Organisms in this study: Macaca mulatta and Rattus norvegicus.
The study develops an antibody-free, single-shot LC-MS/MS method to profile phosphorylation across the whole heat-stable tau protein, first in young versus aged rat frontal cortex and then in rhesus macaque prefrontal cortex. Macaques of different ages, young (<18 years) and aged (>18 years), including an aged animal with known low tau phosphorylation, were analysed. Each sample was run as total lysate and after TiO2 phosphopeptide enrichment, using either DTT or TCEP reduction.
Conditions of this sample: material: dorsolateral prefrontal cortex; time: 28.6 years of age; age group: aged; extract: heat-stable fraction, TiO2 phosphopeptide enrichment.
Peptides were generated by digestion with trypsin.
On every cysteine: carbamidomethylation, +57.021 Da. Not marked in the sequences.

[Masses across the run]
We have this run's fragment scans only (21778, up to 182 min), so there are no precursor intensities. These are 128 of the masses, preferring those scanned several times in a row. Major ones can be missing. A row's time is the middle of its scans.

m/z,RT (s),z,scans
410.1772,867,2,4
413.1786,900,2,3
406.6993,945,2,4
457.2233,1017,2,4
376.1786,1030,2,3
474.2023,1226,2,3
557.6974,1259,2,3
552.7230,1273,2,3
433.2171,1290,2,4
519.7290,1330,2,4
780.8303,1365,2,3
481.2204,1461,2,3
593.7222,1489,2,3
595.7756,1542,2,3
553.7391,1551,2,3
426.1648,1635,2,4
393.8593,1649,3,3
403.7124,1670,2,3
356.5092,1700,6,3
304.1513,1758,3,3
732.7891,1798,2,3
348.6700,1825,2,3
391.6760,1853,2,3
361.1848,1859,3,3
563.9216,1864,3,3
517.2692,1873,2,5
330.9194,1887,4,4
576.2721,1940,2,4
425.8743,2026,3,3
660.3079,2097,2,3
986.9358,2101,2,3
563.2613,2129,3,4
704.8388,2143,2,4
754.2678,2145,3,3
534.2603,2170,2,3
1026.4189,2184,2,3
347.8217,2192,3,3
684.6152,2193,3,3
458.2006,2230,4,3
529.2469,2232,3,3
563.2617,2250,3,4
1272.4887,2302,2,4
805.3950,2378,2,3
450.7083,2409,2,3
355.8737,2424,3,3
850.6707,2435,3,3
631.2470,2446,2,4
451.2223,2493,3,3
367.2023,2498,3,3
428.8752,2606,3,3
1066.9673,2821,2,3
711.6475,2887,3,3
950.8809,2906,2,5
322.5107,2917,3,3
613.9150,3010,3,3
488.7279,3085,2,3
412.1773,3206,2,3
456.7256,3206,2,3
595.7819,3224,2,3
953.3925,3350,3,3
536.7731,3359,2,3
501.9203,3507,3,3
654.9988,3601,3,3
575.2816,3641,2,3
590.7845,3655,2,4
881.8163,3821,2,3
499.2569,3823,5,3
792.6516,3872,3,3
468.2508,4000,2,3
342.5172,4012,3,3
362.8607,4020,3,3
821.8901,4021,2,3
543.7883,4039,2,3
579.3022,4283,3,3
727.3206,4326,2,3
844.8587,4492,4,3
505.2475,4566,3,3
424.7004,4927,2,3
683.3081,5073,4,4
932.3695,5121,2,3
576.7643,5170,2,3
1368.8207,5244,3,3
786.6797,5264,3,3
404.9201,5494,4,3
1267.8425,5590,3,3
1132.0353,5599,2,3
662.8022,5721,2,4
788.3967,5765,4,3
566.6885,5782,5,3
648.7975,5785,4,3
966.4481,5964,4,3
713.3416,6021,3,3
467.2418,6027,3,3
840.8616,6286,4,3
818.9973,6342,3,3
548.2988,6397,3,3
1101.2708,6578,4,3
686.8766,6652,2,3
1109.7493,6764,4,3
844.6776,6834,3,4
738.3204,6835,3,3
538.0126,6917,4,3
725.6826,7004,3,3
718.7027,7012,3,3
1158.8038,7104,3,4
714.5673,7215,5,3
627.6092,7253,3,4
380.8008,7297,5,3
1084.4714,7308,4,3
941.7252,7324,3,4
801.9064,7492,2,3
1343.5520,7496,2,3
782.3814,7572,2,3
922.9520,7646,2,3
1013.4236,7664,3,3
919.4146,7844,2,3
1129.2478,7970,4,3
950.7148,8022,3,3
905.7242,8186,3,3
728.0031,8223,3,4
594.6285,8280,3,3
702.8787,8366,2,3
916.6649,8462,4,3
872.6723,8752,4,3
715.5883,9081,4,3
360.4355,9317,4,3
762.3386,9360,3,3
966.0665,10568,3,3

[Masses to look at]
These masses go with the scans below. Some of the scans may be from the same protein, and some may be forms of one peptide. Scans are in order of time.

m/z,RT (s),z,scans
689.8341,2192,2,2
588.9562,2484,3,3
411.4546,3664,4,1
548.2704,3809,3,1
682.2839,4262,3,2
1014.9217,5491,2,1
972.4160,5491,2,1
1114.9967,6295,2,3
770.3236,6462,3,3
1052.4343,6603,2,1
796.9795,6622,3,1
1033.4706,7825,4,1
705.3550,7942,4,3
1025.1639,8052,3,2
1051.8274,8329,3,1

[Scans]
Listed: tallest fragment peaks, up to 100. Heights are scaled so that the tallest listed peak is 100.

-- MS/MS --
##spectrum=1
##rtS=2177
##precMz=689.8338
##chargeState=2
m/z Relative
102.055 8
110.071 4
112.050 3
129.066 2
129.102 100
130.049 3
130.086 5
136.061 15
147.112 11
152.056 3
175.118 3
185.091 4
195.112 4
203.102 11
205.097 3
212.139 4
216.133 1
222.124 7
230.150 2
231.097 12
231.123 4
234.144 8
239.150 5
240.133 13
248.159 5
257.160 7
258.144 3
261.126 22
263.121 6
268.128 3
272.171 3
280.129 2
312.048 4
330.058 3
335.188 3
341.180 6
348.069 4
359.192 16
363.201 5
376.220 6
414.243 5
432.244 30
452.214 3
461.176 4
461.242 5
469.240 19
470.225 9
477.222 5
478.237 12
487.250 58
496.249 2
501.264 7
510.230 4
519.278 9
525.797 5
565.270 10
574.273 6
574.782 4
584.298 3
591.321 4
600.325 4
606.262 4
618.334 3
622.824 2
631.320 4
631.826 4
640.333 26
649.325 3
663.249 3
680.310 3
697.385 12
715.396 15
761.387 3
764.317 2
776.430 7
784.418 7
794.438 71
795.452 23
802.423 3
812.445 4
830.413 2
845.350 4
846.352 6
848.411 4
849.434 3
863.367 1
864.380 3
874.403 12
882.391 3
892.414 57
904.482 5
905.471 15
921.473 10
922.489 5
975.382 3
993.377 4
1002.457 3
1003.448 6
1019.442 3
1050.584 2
Assignments: 147.112 [y(1)] | 234.144 [y(2)] | 335.188 [y(3)] | 432.244 [y(4)] | 892.414 [y(8)] | 574.782 [y(10) 2+] | 231.097 [b(2)] | 359.192 [b(3)] | 487.250 [b(4)] | 584.298 [b(5)] | 341.180 [b(6) 2+] | 129.102 [y(1)-H2O] | 130.086 [y(1)-NH3] | 216.133 [y(2)-H2O] | 501.264 [y(5)-H3PO4] | 697.385 [y(7)-H3PO4] | 794.438 [y(8)-H3PO4] | 874.403 [y(8)-H2O] | 922.489 [y(9)-H3PO4] | 1002.457 [y(9)-H2O] | 1003.448 [y(9)-NH3] | 1050.584 [y(10)-H3PO4] | 525.797 [y(10)-H3PO4 2+] | 469.240 [b(4)-H2O] | 470.225 [b(4)-NH3] | 203.102 [a(2)] | 195.112 [internal PP] | 230.150 [internal EK-CO] | 240.133 [internal EK-H2O] | 257.160 [internal KQ] | 258.144 [internal EK] | 461.176 [internal PPVS(ph)] | 102.055 [imm. E]
Possible peptides:
1) TEKQPPVS(ph)PTSK - 0.99
Protein: Ankyrin 2 (ANK2, F7H4E8)

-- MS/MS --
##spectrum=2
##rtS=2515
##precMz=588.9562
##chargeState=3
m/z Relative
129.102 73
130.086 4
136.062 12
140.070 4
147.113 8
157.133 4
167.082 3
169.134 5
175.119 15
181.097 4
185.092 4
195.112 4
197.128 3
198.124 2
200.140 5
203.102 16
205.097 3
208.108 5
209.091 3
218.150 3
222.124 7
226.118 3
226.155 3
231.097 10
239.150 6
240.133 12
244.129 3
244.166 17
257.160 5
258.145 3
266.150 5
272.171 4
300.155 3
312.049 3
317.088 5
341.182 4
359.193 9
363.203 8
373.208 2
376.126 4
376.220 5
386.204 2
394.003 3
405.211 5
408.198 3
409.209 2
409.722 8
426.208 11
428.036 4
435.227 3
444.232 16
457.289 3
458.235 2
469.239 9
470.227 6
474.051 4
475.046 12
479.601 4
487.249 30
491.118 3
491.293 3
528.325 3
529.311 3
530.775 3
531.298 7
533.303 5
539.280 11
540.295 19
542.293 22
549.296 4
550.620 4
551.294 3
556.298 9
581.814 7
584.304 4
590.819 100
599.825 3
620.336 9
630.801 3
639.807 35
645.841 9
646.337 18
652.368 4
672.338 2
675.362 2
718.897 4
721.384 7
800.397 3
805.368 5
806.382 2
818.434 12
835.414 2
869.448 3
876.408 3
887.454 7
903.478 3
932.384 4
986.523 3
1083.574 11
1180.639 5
Against scan 1, the neutral mass is about 386.19 Da heavier. Shared peaks include scan 1's b(2), b(3), b(4), b(5) and b(6) 2+. Shifted by that mass: scan 1's y(1) to 533.303 (y(4) here), y(2) to 620.336 (y(5) here), y(3) to 721.384 (y(6) here), y(4) to 818.434 (y(7) here).
Assignments: 175.119 [y(1)] | 405.211 [y(3)] | 533.303 [y(4)] | 620.336 [y(5)] | 721.384 [y(6)] | 818.434 [y(7)] | 409.722 [y(7) 2+] | 639.807 [y(11) 2+] | 231.097 [b(2)] | 359.193 [b(3)] | 487.249 [b(4)] | 244.129 [b(4) 2+] | 584.304 [b(5)] | 341.182 [b(6) 2+] | 887.454 [y(8)-H3PO4] | 444.232 [y(8)-H3PO4 2+] | 986.523 [y(9)-H3PO4] | 1083.574 [y(10)-H3PO4] | 542.293 [y(10)-H3PO4 2+] | 1180.639 [y(11)-H3PO4] | 590.819 [y(11)-H3PO4 2+] | 630.801 [y(11)-H2O 2+] | 718.897 [y(13)-H3PO4 2+] | 469.239 [b(4)-H2O] | 470.227 [b(4)-NH3] | 203.102 [a(2)] | 556.298 [prec-H3PO4 3+] | 169.134 [internal PV-CO] | 195.112 [internal PP] | 197.128 [internal PV] | 198.124 [internal QP-CO] | 226.118 [internal QP] | 240.133 [internal EK-H2O] | 257.160 [internal KQ] | 258.145 [internal EK] | 386.204 [internal EKQ]
Possible peptides:
1) TEKQPPVS(ph)PTSKTER - 0.99
Protein: Ankyrin 2 (ANK2, F7H4E8)

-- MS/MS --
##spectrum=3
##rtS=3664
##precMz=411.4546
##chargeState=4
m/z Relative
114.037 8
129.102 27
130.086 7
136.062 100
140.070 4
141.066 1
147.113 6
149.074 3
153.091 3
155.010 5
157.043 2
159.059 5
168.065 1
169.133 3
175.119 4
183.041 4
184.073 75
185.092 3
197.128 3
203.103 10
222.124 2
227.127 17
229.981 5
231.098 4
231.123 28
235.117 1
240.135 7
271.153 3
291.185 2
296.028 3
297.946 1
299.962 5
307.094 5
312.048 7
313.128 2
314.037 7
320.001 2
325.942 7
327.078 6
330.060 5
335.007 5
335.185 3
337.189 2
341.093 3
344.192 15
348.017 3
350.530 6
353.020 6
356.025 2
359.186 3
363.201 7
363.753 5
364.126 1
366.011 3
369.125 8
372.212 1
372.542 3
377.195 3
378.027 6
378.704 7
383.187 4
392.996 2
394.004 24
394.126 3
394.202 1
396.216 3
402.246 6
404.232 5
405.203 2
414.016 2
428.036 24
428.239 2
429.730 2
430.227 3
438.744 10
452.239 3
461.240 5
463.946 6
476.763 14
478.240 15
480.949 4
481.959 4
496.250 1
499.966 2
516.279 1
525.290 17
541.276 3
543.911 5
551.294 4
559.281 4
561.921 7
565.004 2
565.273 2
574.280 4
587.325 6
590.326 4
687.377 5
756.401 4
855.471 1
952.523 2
Assignments: 147.113 [y(1)] | 590.326 [y(5)] | 687.377 [y(6)] | 344.192 [y(6) 2+] | 574.280 [y(10) 2+] | 383.187 [y(10) 3+] | 231.098 [b(2)] | 496.250 [b(4)] | 129.102 [y(1)-H2O] | 130.086 [y(1)-NH3] | 516.279 [y(4)-NH3] | 335.185 [y(6)-H2O 2+] | 756.401 [y(7)-H3PO4] | 378.704 [y(7)-H3PO4 2+] | 855.471 [y(8)-H3PO4] | 428.239 [y(8)-H3PO4 2+] | 952.523 [y(9)-H3PO4] | 476.763 [y(9)-H3PO4 2+] | 525.290 [y(10)-H3PO4 2+] | 565.273 [y(10)-H2O 2+] | 478.240 [b(4)-H2O] | 429.730 [b(8)-H3PO4 2+] | 203.103 [a(2)]
Possible peptides:
1) TEKHPPVS(ph)PGRTEK - 0.99
Protein: Ankyrin 2 (ANK2, F7H4E8)

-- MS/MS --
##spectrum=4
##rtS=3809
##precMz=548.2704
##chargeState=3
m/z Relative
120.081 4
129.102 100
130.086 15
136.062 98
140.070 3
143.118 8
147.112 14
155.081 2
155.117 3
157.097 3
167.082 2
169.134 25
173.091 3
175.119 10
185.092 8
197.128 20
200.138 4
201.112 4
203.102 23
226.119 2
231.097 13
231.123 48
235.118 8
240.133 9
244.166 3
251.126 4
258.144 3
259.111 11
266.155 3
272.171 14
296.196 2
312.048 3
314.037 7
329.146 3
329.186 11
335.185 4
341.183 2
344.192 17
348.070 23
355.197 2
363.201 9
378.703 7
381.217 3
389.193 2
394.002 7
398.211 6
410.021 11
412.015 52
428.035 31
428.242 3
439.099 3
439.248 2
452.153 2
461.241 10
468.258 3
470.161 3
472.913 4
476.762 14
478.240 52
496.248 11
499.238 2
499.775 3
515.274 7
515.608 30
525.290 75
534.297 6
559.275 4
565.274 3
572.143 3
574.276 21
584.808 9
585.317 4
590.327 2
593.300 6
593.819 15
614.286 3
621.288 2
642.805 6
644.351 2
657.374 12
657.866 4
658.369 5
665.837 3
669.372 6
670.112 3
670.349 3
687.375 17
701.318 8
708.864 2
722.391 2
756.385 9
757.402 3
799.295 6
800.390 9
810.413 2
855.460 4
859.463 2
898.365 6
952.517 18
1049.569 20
The same neutral mass as scan 3, in a different charge state, but 2 min later. The peaks in common include that scan's b(2), b(4), y(1), y(5), y(6), y(6) 2+ and y(10) 2+.
Assignments: 147.112 [y(1)] | 590.327 [y(5)] | 687.375 [y(6)] | 344.192 [y(6) 2+] | 574.276 [y(10) 2+] | 642.805 [y(11) 2+] | 231.097 [b(2)] | 496.248 [b(4)] | 593.300 [b(5)] | 129.102 [y(1)-H2O] | 130.086 [y(1)-NH3] | 258.144 [y(2)-H2O] | 669.372 [y(6)-H2O] | 670.349 [y(6)-NH3] | 335.185 [y(6)-H2O 2+] | 378.703 [y(7)-H3PO4 2+] | 855.460 [y(8)-H3PO4] | 952.517 [y(9)-H3PO4] | 476.762 [y(9)-H3PO4 2+] | 1049.569 [y(10)-H3PO4] | 525.290 [y(10)-H3PO4 2+] | 565.274 [y(10)-H2O 2+] | 593.819 [y(11)-H3PO4 2+] | 657.866 [y(12)-H3PO4 2+] | 722.391 [y(13)-H3PO4 2+] | 341.183 [b(3)-H2O] | 478.240 [b(4)-H2O] | 584.808 [b(11)-H3PO4 2+] | 203.102 [a(2)] | 468.258 [a(4)] | 515.608 [prec-H3PO4 3+] | 658.369 [y(12)-H3PO4 2+ isotope]
Possible peptides:
1) TEKHPPVS(ph)PGRTEK - 0.99
Protein: Ankyrin 2 (ANK2, F7H4E8)

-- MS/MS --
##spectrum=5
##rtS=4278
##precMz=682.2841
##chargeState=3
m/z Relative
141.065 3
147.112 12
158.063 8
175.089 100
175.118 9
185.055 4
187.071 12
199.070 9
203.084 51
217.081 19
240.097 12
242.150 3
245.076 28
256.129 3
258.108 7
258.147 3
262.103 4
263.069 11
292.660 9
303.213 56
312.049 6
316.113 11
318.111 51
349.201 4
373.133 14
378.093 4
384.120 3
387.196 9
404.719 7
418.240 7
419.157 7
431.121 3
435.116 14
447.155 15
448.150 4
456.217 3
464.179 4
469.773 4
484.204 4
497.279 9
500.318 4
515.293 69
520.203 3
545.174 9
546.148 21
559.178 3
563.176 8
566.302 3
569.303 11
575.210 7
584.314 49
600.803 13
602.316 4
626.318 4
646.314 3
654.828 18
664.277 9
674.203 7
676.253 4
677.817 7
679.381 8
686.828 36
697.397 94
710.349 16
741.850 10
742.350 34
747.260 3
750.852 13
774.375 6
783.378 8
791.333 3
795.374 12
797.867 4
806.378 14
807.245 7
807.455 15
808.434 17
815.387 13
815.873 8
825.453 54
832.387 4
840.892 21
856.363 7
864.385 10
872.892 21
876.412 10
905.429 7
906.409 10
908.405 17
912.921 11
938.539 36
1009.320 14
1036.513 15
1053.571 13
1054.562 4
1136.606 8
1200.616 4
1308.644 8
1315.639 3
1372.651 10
Assignments: 147.112 [y(1)] | 303.213 [y(2)] | 418.240 [y(3)] | 515.293 [y(4)] | 258.147 [y(4) 2+] | 795.374 [y(6)] | 1036.513 [y(8)] | 203.084 [b(2)] | 318.111 [b(3)] | 447.155 [b(4)] | 575.210 [b(5)] | 747.260 [b(7)] | 1009.320 [b(9)] | 497.279 [y(4)-H2O] | 584.314 [y(5)-H3PO4] | 664.277 [y(5)-H2O] | 292.660 [y(5)-H3PO4 2+] | 697.397 [y(6)-H3PO4] | 349.201 [y(6)-H3PO4 2+] | 825.453 [y(7)-H3PO4] | 905.429 [y(7)-H2O] | 906.409 [y(7)-NH3] | 938.539 [y(8)-H3PO4] | 469.773 [y(8)-H3PO4 2+] | 1053.571 [y(9)-H3PO4] | 600.803 [y(10)-H3PO4 2+] | 1372.651 [y(12)-H3PO4] | 686.828 [y(12)-H3PO4 2+] | 750.852 [y(13)-H3PO4 2+] | 791.333 [y(13)-NH3 2+] | 872.892 [y(15)-H3PO4 2+] | 908.405 [y(16)-H3PO4 2+] | 175.089 [a(2)] | 419.157 [a(4)] | 187.071 [internal AD] | 217.081 [internal DE-CO] | 240.097 [internal EQ-H2O] | 242.150 [internal LQ] | 245.076 [internal DE] | 258.108 [internal EQ] | 263.069 [internal DM(ox)] | 316.113 [internal ADE] | 373.133 [internal DEQ] | 378.093 [internal DM(ox)D] | 435.116 [internal GDM(ox)D] | 448.150 [internal QGDM(ox)]
Possible peptides:
1) MADEQGDM(ox)DLQIS(ph)PDRK - 0.99
Protein: Ankyrin 2 (ANK2, F7H4E8)

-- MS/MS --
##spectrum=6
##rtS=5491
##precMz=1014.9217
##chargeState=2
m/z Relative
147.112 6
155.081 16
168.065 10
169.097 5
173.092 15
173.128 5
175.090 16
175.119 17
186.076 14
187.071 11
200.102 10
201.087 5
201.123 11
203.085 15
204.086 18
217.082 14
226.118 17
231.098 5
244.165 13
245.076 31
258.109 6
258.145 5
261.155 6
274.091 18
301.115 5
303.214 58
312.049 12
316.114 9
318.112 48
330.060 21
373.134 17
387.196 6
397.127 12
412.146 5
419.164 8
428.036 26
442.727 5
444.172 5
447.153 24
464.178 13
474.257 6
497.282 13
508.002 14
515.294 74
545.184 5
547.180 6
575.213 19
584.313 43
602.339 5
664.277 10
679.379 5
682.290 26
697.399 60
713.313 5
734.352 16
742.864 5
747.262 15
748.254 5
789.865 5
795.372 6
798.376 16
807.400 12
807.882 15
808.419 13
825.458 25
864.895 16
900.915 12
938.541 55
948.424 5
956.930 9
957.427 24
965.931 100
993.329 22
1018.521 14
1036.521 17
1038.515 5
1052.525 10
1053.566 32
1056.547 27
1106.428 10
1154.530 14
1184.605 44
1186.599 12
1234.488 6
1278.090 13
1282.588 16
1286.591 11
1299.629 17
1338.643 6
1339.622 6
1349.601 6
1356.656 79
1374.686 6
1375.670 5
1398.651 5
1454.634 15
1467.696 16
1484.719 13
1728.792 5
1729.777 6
Relative to scan 5, this peptide measures about 16.00 Da lighter. The peaks in common include that scan's b(4), b(5), b(7), y(1), y(2), y(4), y(6) and y(8). Moved by the same mass: that scan's b(9) to 993.329.
Assignments: 147.112 [y(1)] | 303.214 [y(2)] | 515.294 [y(4)] | 682.290 [y(5)] | 795.372 [y(6)] | 1036.521 [y(8)] | 1282.588 [y(10)] | 1454.634 [y(12)] | 203.085 [b(2)] | 318.112 [b(3)] | 447.153 [b(4)] | 575.213 [b(5)] | 747.262 [b(7)] | 993.329 [b(9)] | 497.282 [y(4)-H2O] | 584.313 [y(5)-H3PO4] | 664.277 [y(5)-H2O] | 697.399 [y(6)-H3PO4] | 825.458 [y(7)-H3PO4] | 938.541 [y(8)-H3PO4] | 1053.566 [y(9)-H3PO4] | 1184.605 [y(10)-H3PO4] | 1299.629 [y(11)-H3PO4] | 1356.656 [y(12)-H3PO4] | 1484.719 [y(13)-H3PO4] | 742.864 [y(13)-H3PO4 2+] | 1728.792 [y(15)-H3PO4] | 864.895 [y(15)-H3PO4 2+] | 175.090 [a(2)] | 965.931 [prec-H3PO4 2+] | 187.071 [internal AD] | 217.082 [internal DE-CO] | 245.076 [internal DE] | 258.109 [internal EQ] | 301.115 [internal QGD] | 316.114 [internal ADE] | 373.134 [internal DEQ] | 444.172 [internal ADEQ]
Possible peptides:
1) MADEQGDMDLQIS(ph)PDRK - 0.99
Protein: Ankyrin 2 (ANK2, F7H4E8)

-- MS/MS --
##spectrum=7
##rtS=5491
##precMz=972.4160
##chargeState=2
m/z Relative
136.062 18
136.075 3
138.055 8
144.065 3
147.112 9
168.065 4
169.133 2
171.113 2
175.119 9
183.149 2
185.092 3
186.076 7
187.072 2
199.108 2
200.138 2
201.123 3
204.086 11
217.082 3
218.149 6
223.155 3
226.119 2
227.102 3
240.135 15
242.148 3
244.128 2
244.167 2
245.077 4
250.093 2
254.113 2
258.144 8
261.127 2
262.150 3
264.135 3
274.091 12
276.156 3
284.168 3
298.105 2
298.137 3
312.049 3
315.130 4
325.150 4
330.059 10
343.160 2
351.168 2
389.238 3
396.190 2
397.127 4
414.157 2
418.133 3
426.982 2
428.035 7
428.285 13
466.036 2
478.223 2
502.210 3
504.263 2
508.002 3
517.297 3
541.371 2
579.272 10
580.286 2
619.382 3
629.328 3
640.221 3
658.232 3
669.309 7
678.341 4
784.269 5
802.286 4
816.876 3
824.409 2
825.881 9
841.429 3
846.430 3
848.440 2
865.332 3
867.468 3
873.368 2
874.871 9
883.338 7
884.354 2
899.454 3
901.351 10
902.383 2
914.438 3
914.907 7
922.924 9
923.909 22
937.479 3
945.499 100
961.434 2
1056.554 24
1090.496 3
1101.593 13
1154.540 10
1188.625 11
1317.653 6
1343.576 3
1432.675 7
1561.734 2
Assignments: 175.119 [y(1)] | 262.150 [y(2)] | 478.223 [y(4)] | 579.272 [y(5)] | 678.341 [y(6)] | 848.440 [y(8)] | 945.499 [y(9)] | 1101.593 [y(11)] | 1188.625 [y(12)] | 1317.653 [y(13)] | 1432.675 [y(14)] | 1561.734 [y(15)] | 414.157 [b(5)-H3PO4] | 658.232 [b(7)-H3PO4] | 802.286 [b(9)-H3PO4] | 901.351 [b(10)-H3PO4] | 226.119 [internal SGV-H2O] | 244.128 [internal SGV]
Possible peptides:
1) T(ph)GSGEDESGVPGLVTSESR - 0.55
2) TGS(ph)GEDESGVPGLVTSESR - 0.40
The site of the modification is ambiguous.
Protein: Ankyrin 2 (ANK2, F7H4E8)

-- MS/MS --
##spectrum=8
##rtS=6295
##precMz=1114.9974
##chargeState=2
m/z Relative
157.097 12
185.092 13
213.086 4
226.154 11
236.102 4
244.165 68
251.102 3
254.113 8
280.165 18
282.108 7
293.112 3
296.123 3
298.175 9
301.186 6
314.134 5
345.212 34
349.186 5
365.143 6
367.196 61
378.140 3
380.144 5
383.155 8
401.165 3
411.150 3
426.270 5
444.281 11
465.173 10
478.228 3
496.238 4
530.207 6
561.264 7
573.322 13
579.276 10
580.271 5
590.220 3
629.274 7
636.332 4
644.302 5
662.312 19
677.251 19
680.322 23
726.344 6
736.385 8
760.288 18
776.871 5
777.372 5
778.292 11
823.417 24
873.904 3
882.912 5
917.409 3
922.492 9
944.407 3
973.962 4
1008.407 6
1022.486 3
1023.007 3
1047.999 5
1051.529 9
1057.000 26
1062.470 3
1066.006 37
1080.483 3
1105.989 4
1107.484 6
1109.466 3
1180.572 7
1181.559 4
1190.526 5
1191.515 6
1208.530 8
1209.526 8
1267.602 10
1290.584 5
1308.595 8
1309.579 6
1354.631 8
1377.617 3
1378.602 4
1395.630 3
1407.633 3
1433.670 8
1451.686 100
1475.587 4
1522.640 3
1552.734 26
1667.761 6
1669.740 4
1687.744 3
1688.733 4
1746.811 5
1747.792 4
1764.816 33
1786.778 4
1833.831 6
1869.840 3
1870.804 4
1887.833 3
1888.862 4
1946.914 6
Assignments: 244.165 [y(2)] | 345.212 [y(3)] | 444.281 [y(4)] | 573.322 [y(5)] | 736.385 [y(6)] | 823.417 [y(7)] | 922.492 [y(8)] | 1051.529 [y(9)] | 1180.572 [y(10)] | 1267.602 [y(11)] | 1354.631 [y(12)] | 1451.686 [y(13)] | 726.344 [y(13) 2+] | 1552.734 [y(14)] | 776.871 [y(14) 2+] | 1667.761 [y(15)] | 1764.816 [y(16)] | 882.912 [y(16) 2+] | 185.092 [b(2)] | 298.175 [b(3)] | 465.173 [b(4)] | 677.251 [b(6)] | 778.292 [b(7)] | 226.154 [y(2)-H2O] | 426.270 [y(4)-H2O] | 1433.670 [y(13)-H2O] | 1746.811 [y(16)-H2O] | 1747.792 [y(16)-NH3] | 873.904 [y(16)-H2O 2+] | 1833.831 [y(17)-H3PO4] | 1946.914 [y(18)-H3PO4] | 973.962 [y(18)-H3PO4 2+] | 1022.486 [y(19)-H3PO4 2+] | 1062.470 [y(19)-H2O 2+] | 280.165 [b(3)-H2O] | 367.196 [b(4)-H3PO4] | 579.276 [b(6)-H3PO4] | 680.322 [b(7)-H3PO4] | 760.288 [b(7)-H2O] | 777.372 [b(8)-H3PO4] | 1080.483 [b(11)-H3PO4] | 1209.526 [b(12)-H3PO4] | 1308.595 [b(13)-H3PO4] | 1395.630 [b(14)-H3PO4] | 1475.587 [b(14)-H2O] | 1887.833 [b(18)-H3PO4] | 157.097 [a(2)] | 1066.006 [prec-H3PO4 2+] | 1105.989 [prec-H2O 2+] | 213.086 [internal PD] | 251.102 [internal SY] | 293.112 [internal YE] | 296.123 [internal PDT-H2O] | 314.134 [internal PDT] | 378.140 [internal PLS(ph)] | 380.144 [internal SYE] | 401.165 [internal DTPS] | 530.207 [internal PSSEE] | 590.220 [internal PLS(ph)PD] | 629.274 [internal PSSEEV]
Possible peptides:
1) SPLS(ph)PDTPSSEEVSYEVTPK - 0.99
Protein: Ankyrin 2 (ANK2, F7H4E8)

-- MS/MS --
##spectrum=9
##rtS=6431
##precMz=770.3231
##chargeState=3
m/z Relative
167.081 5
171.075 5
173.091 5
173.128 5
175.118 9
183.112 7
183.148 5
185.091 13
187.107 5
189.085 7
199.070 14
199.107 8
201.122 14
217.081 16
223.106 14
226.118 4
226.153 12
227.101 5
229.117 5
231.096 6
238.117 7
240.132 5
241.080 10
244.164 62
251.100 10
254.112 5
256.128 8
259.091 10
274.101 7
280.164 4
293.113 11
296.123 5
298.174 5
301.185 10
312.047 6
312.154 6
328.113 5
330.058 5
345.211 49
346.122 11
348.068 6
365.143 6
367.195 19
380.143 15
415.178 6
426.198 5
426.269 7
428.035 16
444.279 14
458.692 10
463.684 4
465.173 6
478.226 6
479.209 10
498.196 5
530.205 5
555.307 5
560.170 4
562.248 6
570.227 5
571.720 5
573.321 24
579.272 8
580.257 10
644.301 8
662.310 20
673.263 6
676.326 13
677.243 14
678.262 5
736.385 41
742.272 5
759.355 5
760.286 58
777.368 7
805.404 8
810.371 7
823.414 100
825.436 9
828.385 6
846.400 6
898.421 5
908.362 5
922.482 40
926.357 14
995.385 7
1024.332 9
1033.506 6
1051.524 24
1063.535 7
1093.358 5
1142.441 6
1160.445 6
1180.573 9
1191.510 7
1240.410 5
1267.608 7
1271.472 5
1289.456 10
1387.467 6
Against scan 8, the neutral mass is about 79.97 Da heavier. Recurring here: scan 8's y(4), y(5), y(6), y(7), y(8), y(9), y(10) and y(11).
Assignments: 244.164 [y(2)] | 345.211 [y(3)] | 444.279 [y(4)] | 573.321 [y(5)] | 736.385 [y(6)] | 823.414 [y(7)] | 922.482 [y(8)] | 1051.524 [y(9)] | 1180.573 [y(10)] | 1267.608 [y(11)] | 185.091 [b(2)] | 298.174 [b(3)] | 465.173 [b(4)] | 1387.467 [b(12)] | 226.153 [y(2)-H2O] | 426.269 [y(4)-H2O] | 555.307 [y(5)-H2O] | 805.404 [y(7)-H2O] | 1033.506 [y(9)-H2O] | 167.081 [b(2)-H2O] | 280.164 [b(3)-H2O] | 367.195 [b(4)-H3PO4] | 579.272 [b(6)-H3PO4] | 760.286 [b(7)-H3PO4] | 1024.332 [b(9)-H2O] | 1160.445 [b(11)-H3PO4] | 1240.410 [b(11)-H2O] | 173.128 [internal VT-CO] | 183.112 [internal VT-H2O] | 187.107 [internal VS] | 189.085 [internal SE-CO] | 199.070 [internal SE-H2O] | 199.107 [internal TP] | 201.122 [internal VT] | 217.081 [internal SE] | 223.106 [internal SY-CO] | 229.117 [internal EV] | 231.096 [internal EE-CO] | 241.080 [internal EE-H2O] | 251.100 [internal SY] | 259.091 [internal EE] | 293.113 [internal YE] | 328.113 [internal SEE-H2O] | 346.122 [internal SEE] | 380.143 [internal SYE] | 479.209 [internal EVSY] | 530.205 [internal PSSEE]
Possible peptides:
1) SPLS(ph)PDT(ph)PSSEEVSYEVTPK - 0.85
2) SPLS(ph)PDTPS(ph)SEEVSYEVTPK - 0.05
The site of the modification is ambiguous.
Protein: Ankyrin 2 (ANK2, F7H4E8)

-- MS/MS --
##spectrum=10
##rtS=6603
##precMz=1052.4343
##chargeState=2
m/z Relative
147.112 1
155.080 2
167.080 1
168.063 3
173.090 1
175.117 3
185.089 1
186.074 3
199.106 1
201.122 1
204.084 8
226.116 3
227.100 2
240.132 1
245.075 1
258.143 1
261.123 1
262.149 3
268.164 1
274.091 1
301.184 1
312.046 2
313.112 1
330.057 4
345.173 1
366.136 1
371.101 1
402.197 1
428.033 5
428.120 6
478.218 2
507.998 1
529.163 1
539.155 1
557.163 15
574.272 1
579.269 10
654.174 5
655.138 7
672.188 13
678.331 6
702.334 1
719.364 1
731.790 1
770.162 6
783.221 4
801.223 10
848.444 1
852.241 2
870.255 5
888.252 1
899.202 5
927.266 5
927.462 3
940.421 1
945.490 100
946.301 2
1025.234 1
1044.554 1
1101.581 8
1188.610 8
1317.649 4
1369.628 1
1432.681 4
Assignments: 175.117 [y(1)] | 262.149 [y(2)] | 478.218 [y(4)] | 579.269 [y(5)] | 678.331 [y(6)] | 848.444 [y(8)] | 945.490 [y(9)] | 1044.554 [y(10)] | 1101.581 [y(11)] | 1188.610 [y(12)] | 1317.649 [y(13)] | 1432.681 [y(14)] | 155.080 [internal PG] | 201.122 [internal VT] | 245.075 [internal ED] | 268.164 [internal PGL]
Possible peptides:
1) CTGS(ph)GEDESGVPGLVTSESR - 0.75
2) CT(ph)GSGEDESGVPGLVTSESR - 0.20
The site of the modification is ambiguous.
Protein: Ankyrin 2 (ANK2, F7H4E8)

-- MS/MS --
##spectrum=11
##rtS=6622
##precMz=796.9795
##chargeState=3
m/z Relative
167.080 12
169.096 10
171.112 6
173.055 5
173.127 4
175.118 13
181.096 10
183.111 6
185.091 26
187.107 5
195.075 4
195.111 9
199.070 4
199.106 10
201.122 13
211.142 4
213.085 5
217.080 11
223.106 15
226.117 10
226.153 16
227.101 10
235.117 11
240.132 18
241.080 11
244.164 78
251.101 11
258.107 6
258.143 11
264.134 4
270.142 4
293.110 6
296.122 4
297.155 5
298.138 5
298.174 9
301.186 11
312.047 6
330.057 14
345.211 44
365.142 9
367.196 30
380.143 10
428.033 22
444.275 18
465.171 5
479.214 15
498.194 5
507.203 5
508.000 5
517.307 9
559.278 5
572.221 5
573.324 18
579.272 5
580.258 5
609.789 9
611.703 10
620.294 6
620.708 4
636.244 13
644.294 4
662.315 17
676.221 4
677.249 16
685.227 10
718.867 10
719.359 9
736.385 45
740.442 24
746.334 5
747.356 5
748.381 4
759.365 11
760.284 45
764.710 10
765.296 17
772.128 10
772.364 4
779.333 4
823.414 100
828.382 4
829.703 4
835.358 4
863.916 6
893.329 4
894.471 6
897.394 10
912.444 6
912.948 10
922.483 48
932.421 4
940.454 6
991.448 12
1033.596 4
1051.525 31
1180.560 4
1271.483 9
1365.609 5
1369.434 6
Relative to scan 9, the neutral mass is about 79.97 Da heavier. The peaks in common include scan 9's y(3), y(4), y(5), y(6), y(7), y(8), y(9) and y(10).
Assignments: 244.164 [y(2)] | 345.211 [y(3)] | 444.275 [y(4)] | 573.324 [y(5)] | 736.385 [y(6)] | 823.414 [y(7)] | 922.483 [y(8)] | 1051.525 [y(9)] | 1180.560 [y(10)] | 185.091 [b(2)] | 298.174 [b(3)] | 465.171 [b(4)] | 677.249 [b(6)] | 226.153 [y(2)-H2O] | 719.359 [y(6)-NH3] | 167.080 [b(2)-H2O] | 367.196 [b(4)-H3PO4] | 579.272 [b(6)-H3PO4] | 760.284 [b(7)-H3PO4] | 169.096 [internal VS-H2O] | 171.112 [internal TP-CO] | 173.127 [internal VT-CO] | 181.096 [internal TP-H2O] | 183.111 [internal VT-H2O] | 187.107 [internal VS] | 199.070 [internal SE-H2O] | 199.106 [internal TP] | 201.122 [internal VT] | 211.142 [internal PL] | 213.085 [internal PD] | 217.080 [internal SE] | 223.106 [internal SY-CO] | 251.101 [internal SY] | 293.110 [internal YE] | 380.143 [internal SYE] | 479.214 [internal EVSY]
Possible peptides:
1) SPLS(ph)PDT(ph)PS(ph)SEEVSYEVTPK - 0.60
2) SPLS(ph)PDT(ph)PSS(ph)EEVSYEVTPK - 0.30
The site of the modification is ambiguous.
Protein: Ankyrin 2 (ANK2, F7H4E8)

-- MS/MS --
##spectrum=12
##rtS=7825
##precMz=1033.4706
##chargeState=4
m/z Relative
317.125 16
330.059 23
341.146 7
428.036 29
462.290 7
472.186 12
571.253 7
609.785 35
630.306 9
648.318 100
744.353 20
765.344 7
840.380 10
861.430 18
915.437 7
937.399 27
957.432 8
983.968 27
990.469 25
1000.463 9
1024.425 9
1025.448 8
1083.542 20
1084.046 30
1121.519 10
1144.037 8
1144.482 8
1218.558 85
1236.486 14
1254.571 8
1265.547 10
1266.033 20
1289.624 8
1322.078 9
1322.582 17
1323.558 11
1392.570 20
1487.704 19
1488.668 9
Assignments: 648.318 [y(6)] | 861.430 [y(8)] | 990.469 [y(9)] | 1121.519 [y(10)] | 1218.558 [y(11)] | 609.785 [y(11) 2+] | 1289.624 [y(12)] | 1487.704 [y(14)] | 744.353 [y(14) 2+] | 765.344 [b(7)] | 937.399 [b(9)] | 1024.425 [b(10)] | 1323.558 [b(13)] | 1144.482 [b(21) 2+] | 1265.547 [b(23) 2+] | 1322.078 [b(24) 2+] | 630.306 [y(6)-H2O] | 1392.570 [b(14)-H3PO4] | 472.186 [internal PMEN] | 571.253 [internal PMENV] | 1322.582 [b(24) 2+ isotope]
Possible peptides:
1) SVYSDRGGDSPDSS(ph)PEEQKSVIEIPTAPMENVPSTESK isolated at M+1 - 0.60
2) SVYSDRGGDSPDS(ph)SPEEQKSVIEIPTAPMENVPSTESK isolated at M+1 - 0.15
3) SVYSDRGGDS(ph)PDSSPEEQKSVIEIPTAPMENVPSTESK isolated at M+1 - 0.10
4) SVYSDRGGDSPDSSPEEQKS(ph)VIEIPTAPMENVPSTESK isolated at M+1 - 0.05
The site of the modification is ambiguous.
Protein: Ankyrin 2 (ANK2, F7H4E8)

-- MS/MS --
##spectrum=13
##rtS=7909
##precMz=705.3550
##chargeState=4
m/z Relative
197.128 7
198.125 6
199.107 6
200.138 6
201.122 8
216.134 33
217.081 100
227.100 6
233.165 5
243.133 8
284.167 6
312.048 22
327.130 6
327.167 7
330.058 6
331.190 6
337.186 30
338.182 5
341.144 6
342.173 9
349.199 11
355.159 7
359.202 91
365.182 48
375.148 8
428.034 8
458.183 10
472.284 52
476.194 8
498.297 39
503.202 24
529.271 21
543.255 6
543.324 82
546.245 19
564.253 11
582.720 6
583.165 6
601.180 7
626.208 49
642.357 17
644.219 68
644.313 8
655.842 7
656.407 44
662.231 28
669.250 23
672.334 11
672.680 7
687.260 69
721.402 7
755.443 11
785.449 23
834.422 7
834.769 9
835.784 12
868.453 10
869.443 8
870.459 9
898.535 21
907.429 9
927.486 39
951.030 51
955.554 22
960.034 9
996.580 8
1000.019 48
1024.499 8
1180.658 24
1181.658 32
Assignments: 359.202 [y(3)] | 472.284 [y(4)] | 543.324 [y(5)] | 656.407 [y(6)] | 785.449 [y(7)] | 898.535 [y(8)] | 955.554 [y(9)] | 1180.658 [y(11)] | 217.081 [b(2)] | 375.148 [b(4)] | 476.194 [b(5)] | 342.173 [y(3)-NH3] | 458.183 [b(5)-H2O] | 1181.658 [y(11) isotope]
Possible peptides:
1) TDTGTESKPQGVIRS(ph)PQGLELALPSR isolated at M+1 - 0.30
2) TDTGTES(ph)KPQ(deam)GVIRSPQGLELALPSR - 0.25
3) TDTGTES(ph)KPQGVIRSPQGLELALPSR isolated at M+1 - 0.15
4) TDTGTES(ph)KPQGVIRSPQ(deam)GLELALPSR - 0.15
Protein: Ankyrin 2 (ANK2, F7H4E8)

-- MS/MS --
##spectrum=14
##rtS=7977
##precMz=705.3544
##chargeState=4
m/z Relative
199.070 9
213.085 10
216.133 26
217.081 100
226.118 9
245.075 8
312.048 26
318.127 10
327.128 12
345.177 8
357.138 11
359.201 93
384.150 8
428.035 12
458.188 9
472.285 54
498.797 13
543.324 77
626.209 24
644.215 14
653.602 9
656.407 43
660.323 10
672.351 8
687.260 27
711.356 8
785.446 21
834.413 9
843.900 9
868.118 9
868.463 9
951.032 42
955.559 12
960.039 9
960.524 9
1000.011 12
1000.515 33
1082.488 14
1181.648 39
Assignments: 359.201 [y(3)] | 472.285 [y(4)] | 543.324 [y(5)] | 656.407 [y(6)] | 785.446 [y(7)] | 955.559 [y(9)] | 217.081 [b(2)] | 318.127 [b(3)] | 199.070 [b(2)-H2O] | 357.138 [b(4)-H2O] | 458.188 [b(5)-H2O] | 216.133 [internal SK] | 226.118 [internal PQ] | 345.177 [internal ESK]
Possible peptides:
1) TDTGTESKPQGVIRS(ph)PQGLELALPSR isolated at M+1 - 0.35
2) TDTGT(ph)ESKPQGVIRSPQ(deam)GLELALPSR - 0.35
3) TDTGTES(ph)KPQGVIRSPQGLELALPSR isolated at M+1 - 0.10
Protein: Ankyrin 2 (ANK2, F7H4E8), if the peptide is right

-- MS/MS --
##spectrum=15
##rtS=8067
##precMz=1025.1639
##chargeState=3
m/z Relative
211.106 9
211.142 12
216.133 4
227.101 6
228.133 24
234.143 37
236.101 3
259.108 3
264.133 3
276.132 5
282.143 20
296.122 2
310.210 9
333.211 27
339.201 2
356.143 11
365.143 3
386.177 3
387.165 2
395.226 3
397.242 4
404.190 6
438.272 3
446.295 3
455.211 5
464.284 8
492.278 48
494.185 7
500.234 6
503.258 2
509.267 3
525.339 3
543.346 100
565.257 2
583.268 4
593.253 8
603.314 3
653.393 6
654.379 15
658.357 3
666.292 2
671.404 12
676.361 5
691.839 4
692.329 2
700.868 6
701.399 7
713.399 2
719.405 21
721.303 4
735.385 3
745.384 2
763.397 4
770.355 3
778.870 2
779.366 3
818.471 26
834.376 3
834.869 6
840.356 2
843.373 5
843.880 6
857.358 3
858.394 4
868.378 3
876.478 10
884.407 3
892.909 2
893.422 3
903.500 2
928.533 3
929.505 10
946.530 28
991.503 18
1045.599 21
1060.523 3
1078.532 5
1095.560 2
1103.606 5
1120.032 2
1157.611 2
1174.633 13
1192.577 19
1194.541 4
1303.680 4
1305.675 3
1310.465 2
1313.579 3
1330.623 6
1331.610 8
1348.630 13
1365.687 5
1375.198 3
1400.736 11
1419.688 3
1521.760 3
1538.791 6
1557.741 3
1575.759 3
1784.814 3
Assignments: 234.143 [y(2)] | 333.211 [y(3)] | 446.295 [y(4)] | 543.346 [y(5)] | 671.404 [y(6)] | 818.471 [y(7)] | 946.530 [y(8)] | 1045.599 [y(9)] | 1174.633 [y(10)] | 1303.680 [y(11)] | 1400.736 [y(12)] | 700.868 [y(12) 2+] | 228.133 [b(2)] | 509.267 [b(5)] | 719.405 [b(7)] | 903.500 [b(9)] | 1103.606 [b(11)] | 1305.675 [b(13)] | 1419.688 [b(14)] | 216.133 [y(2)-H2O] | 525.339 [y(5)-H2O] | 653.393 [y(6)-H2O] | 654.379 [y(6)-NH3] | 929.505 [y(8)-NH3] | 1157.611 [y(10)-NH3] | 735.385 [y(13)-H3PO4 2+] | 211.106 [b(2)-NH3] | 701.399 [b(7)-H2O] | 1575.759 [b(16)-H3PO4] | 211.142 [internal PL] | 227.101 [internal PE] | 264.133 [internal PPS-H2O] | 276.132 [internal QF] | 282.143 [internal PPS] | 310.210 [internal PIV] | 339.201 [internal QPI] | 356.143 [internal PEE] | 395.226 [internal PSPL] | 397.242 [internal PIVS] | 404.190 [internal QFQ] | 455.211 [internal PEEV] | 492.278 [internal PPSPL] | 500.234 [internal PSSID] | 503.258 [internal VQFQ] | 583.268 [internal PEEVQ]
Possible peptides:
1) VQPPSPLPSSIDSNSS(ph)PEEVQFQPIVSK - 0.85
2) VQPPSPLPSSIDSNS(ph)SPEEVQFQPIVSK - 0.10
The site of the modification is ambiguous.
Protein: Ankyrin 2 (ANK2, F7H4E8)

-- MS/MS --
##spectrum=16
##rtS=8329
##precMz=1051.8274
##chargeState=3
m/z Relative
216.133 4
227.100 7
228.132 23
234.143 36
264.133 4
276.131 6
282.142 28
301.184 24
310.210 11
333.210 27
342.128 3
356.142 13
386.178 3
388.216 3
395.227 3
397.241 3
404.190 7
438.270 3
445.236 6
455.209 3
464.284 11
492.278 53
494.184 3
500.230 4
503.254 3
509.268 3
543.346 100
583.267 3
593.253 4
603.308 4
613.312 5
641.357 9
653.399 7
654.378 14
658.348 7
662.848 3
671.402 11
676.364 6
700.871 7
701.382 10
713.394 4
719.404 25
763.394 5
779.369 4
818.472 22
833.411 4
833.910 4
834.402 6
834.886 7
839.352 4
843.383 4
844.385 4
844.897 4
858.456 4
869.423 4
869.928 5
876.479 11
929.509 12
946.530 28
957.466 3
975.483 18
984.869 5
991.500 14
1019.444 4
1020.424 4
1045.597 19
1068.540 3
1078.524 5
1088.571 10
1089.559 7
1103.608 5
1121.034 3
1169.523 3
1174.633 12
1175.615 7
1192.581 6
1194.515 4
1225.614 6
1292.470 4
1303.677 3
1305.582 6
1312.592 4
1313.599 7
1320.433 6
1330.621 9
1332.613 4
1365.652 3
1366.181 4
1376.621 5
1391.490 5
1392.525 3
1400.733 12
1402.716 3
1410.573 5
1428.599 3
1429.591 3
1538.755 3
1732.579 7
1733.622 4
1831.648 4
Assignments: 234.143 [y(2)] | 333.210 [y(3)] | 543.346 [y(5)] | 671.402 [y(6)] | 818.472 [y(7)] | 946.530 [y(8)] | 1045.597 [y(9)] | 1174.633 [y(10)] | 1303.677 [y(11)] | 1400.733 [y(12)] | 700.871 [y(12) 2+] | 228.132 [b(2)] | 509.268 [b(5)] | 719.404 [b(7)] | 1103.608 [b(11)] | 216.133 [y(2)-H2O] | 653.399 [y(6)-H2O] | 654.378 [y(6)-NH3] | 929.509 [y(8)-NH3] | 227.100 [internal PE] | 264.133 [internal PPS-H2O] | 276.131 [internal QF] | 282.142 [internal PPS] | 310.210 [internal PIV] | 356.142 [internal PEE] | 395.227 [internal PSPL] | 397.241 [internal PIVS] | 404.190 [internal QFQ] | 438.270 [internal QPIV] | 455.209 [internal PEEV] | 492.278 [internal PPSPL] | 500.230 [internal PSSID] | 503.254 [internal VQFQ] | 583.267 [internal PEEVQ]
Possible peptides:
1) VQPPSPLPSSIDS(ph)NSS(ph)PEEVQFQPIVSK - 0.30
2) VQPPSPLPSSIDSNS(ph)S(ph)PEEVQFQPIVSK - 0.30
3) VQPPSPLPSSIDS(ph)NS(ph)SPEEVQFQPIVSK - 0.10
4) VQPPSPLPS(ph)SIDSNSS(ph)PEEVQFQPIVSK - 0.05
The site of the modification is ambiguous.
Protein: Ankyrin 2 (ANK2, F7H4E8), if the peptide is right

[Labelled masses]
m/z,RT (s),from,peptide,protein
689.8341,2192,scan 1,TEKQPPVS(ph)PTSK,ANK2
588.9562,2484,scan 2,TEKQPPVS(ph)PTSKTER,ANK2
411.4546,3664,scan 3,TEKHPPVS(ph)PGRTEK,ANK2
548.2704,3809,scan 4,TEKHPPVS(ph)PGRTEK,ANK2
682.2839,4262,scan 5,MADEQGDM(ox)DLQIS(ph)PDRK,ANK2
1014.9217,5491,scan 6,MADEQGDMDLQIS(ph)PDRK,ANK2
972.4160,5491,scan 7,T(ph)GSGEDESGVPGLVTSESR (site uncertain),ANK2
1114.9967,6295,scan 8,SPLS(ph)PDTPSSEEVSYEVTPK,ANK2
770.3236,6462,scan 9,SPLS(ph)PDT(ph)PSSEEVSYEVTPK (site uncertain),ANK2
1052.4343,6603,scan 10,CTGS(ph)GEDESGVPGLVTSESR (site uncertain),ANK2
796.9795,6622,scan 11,SPLS(ph)PDT(ph)PS(ph)SEEVSYEVTPK (site uncertain),ANK2
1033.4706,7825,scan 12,SVYSDRGGDSPDSS(ph)PEEQKSVIEIPTAPMENVPSTESK isolated at M+1 (site uncertain),ANK2
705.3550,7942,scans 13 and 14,TDTGTESKPQGVIRS(ph)PQGLELALPSR isolated at M+1 (only a guess),"ANK2, if the peptide is right"
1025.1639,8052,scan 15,VQPPSPLPSSIDSNSS(ph)PEEVQFQPIVSK (site uncertain),ANK2
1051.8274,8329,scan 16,VQPPSPLPSSIDS(ph)NSS(ph)PEEVQFQPIVSK (only a guess),"ANK2, if the peptide is right"

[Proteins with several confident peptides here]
- Scans 1, 2, 3, 4, 5, 6, 7, 8, 9, 10, 11, 12, 13 and 15: 10 peptides of Ankyrin 2 (ANK2, F7H4E8). These scans cover residues 1918-1931, 1965-1979, 2111-2127, 2387-2412, 2530-2549, 2635-2654, 2685-2712 and 3260-3297 of its 4045 residues. Scans 14 and 16 may belong here too.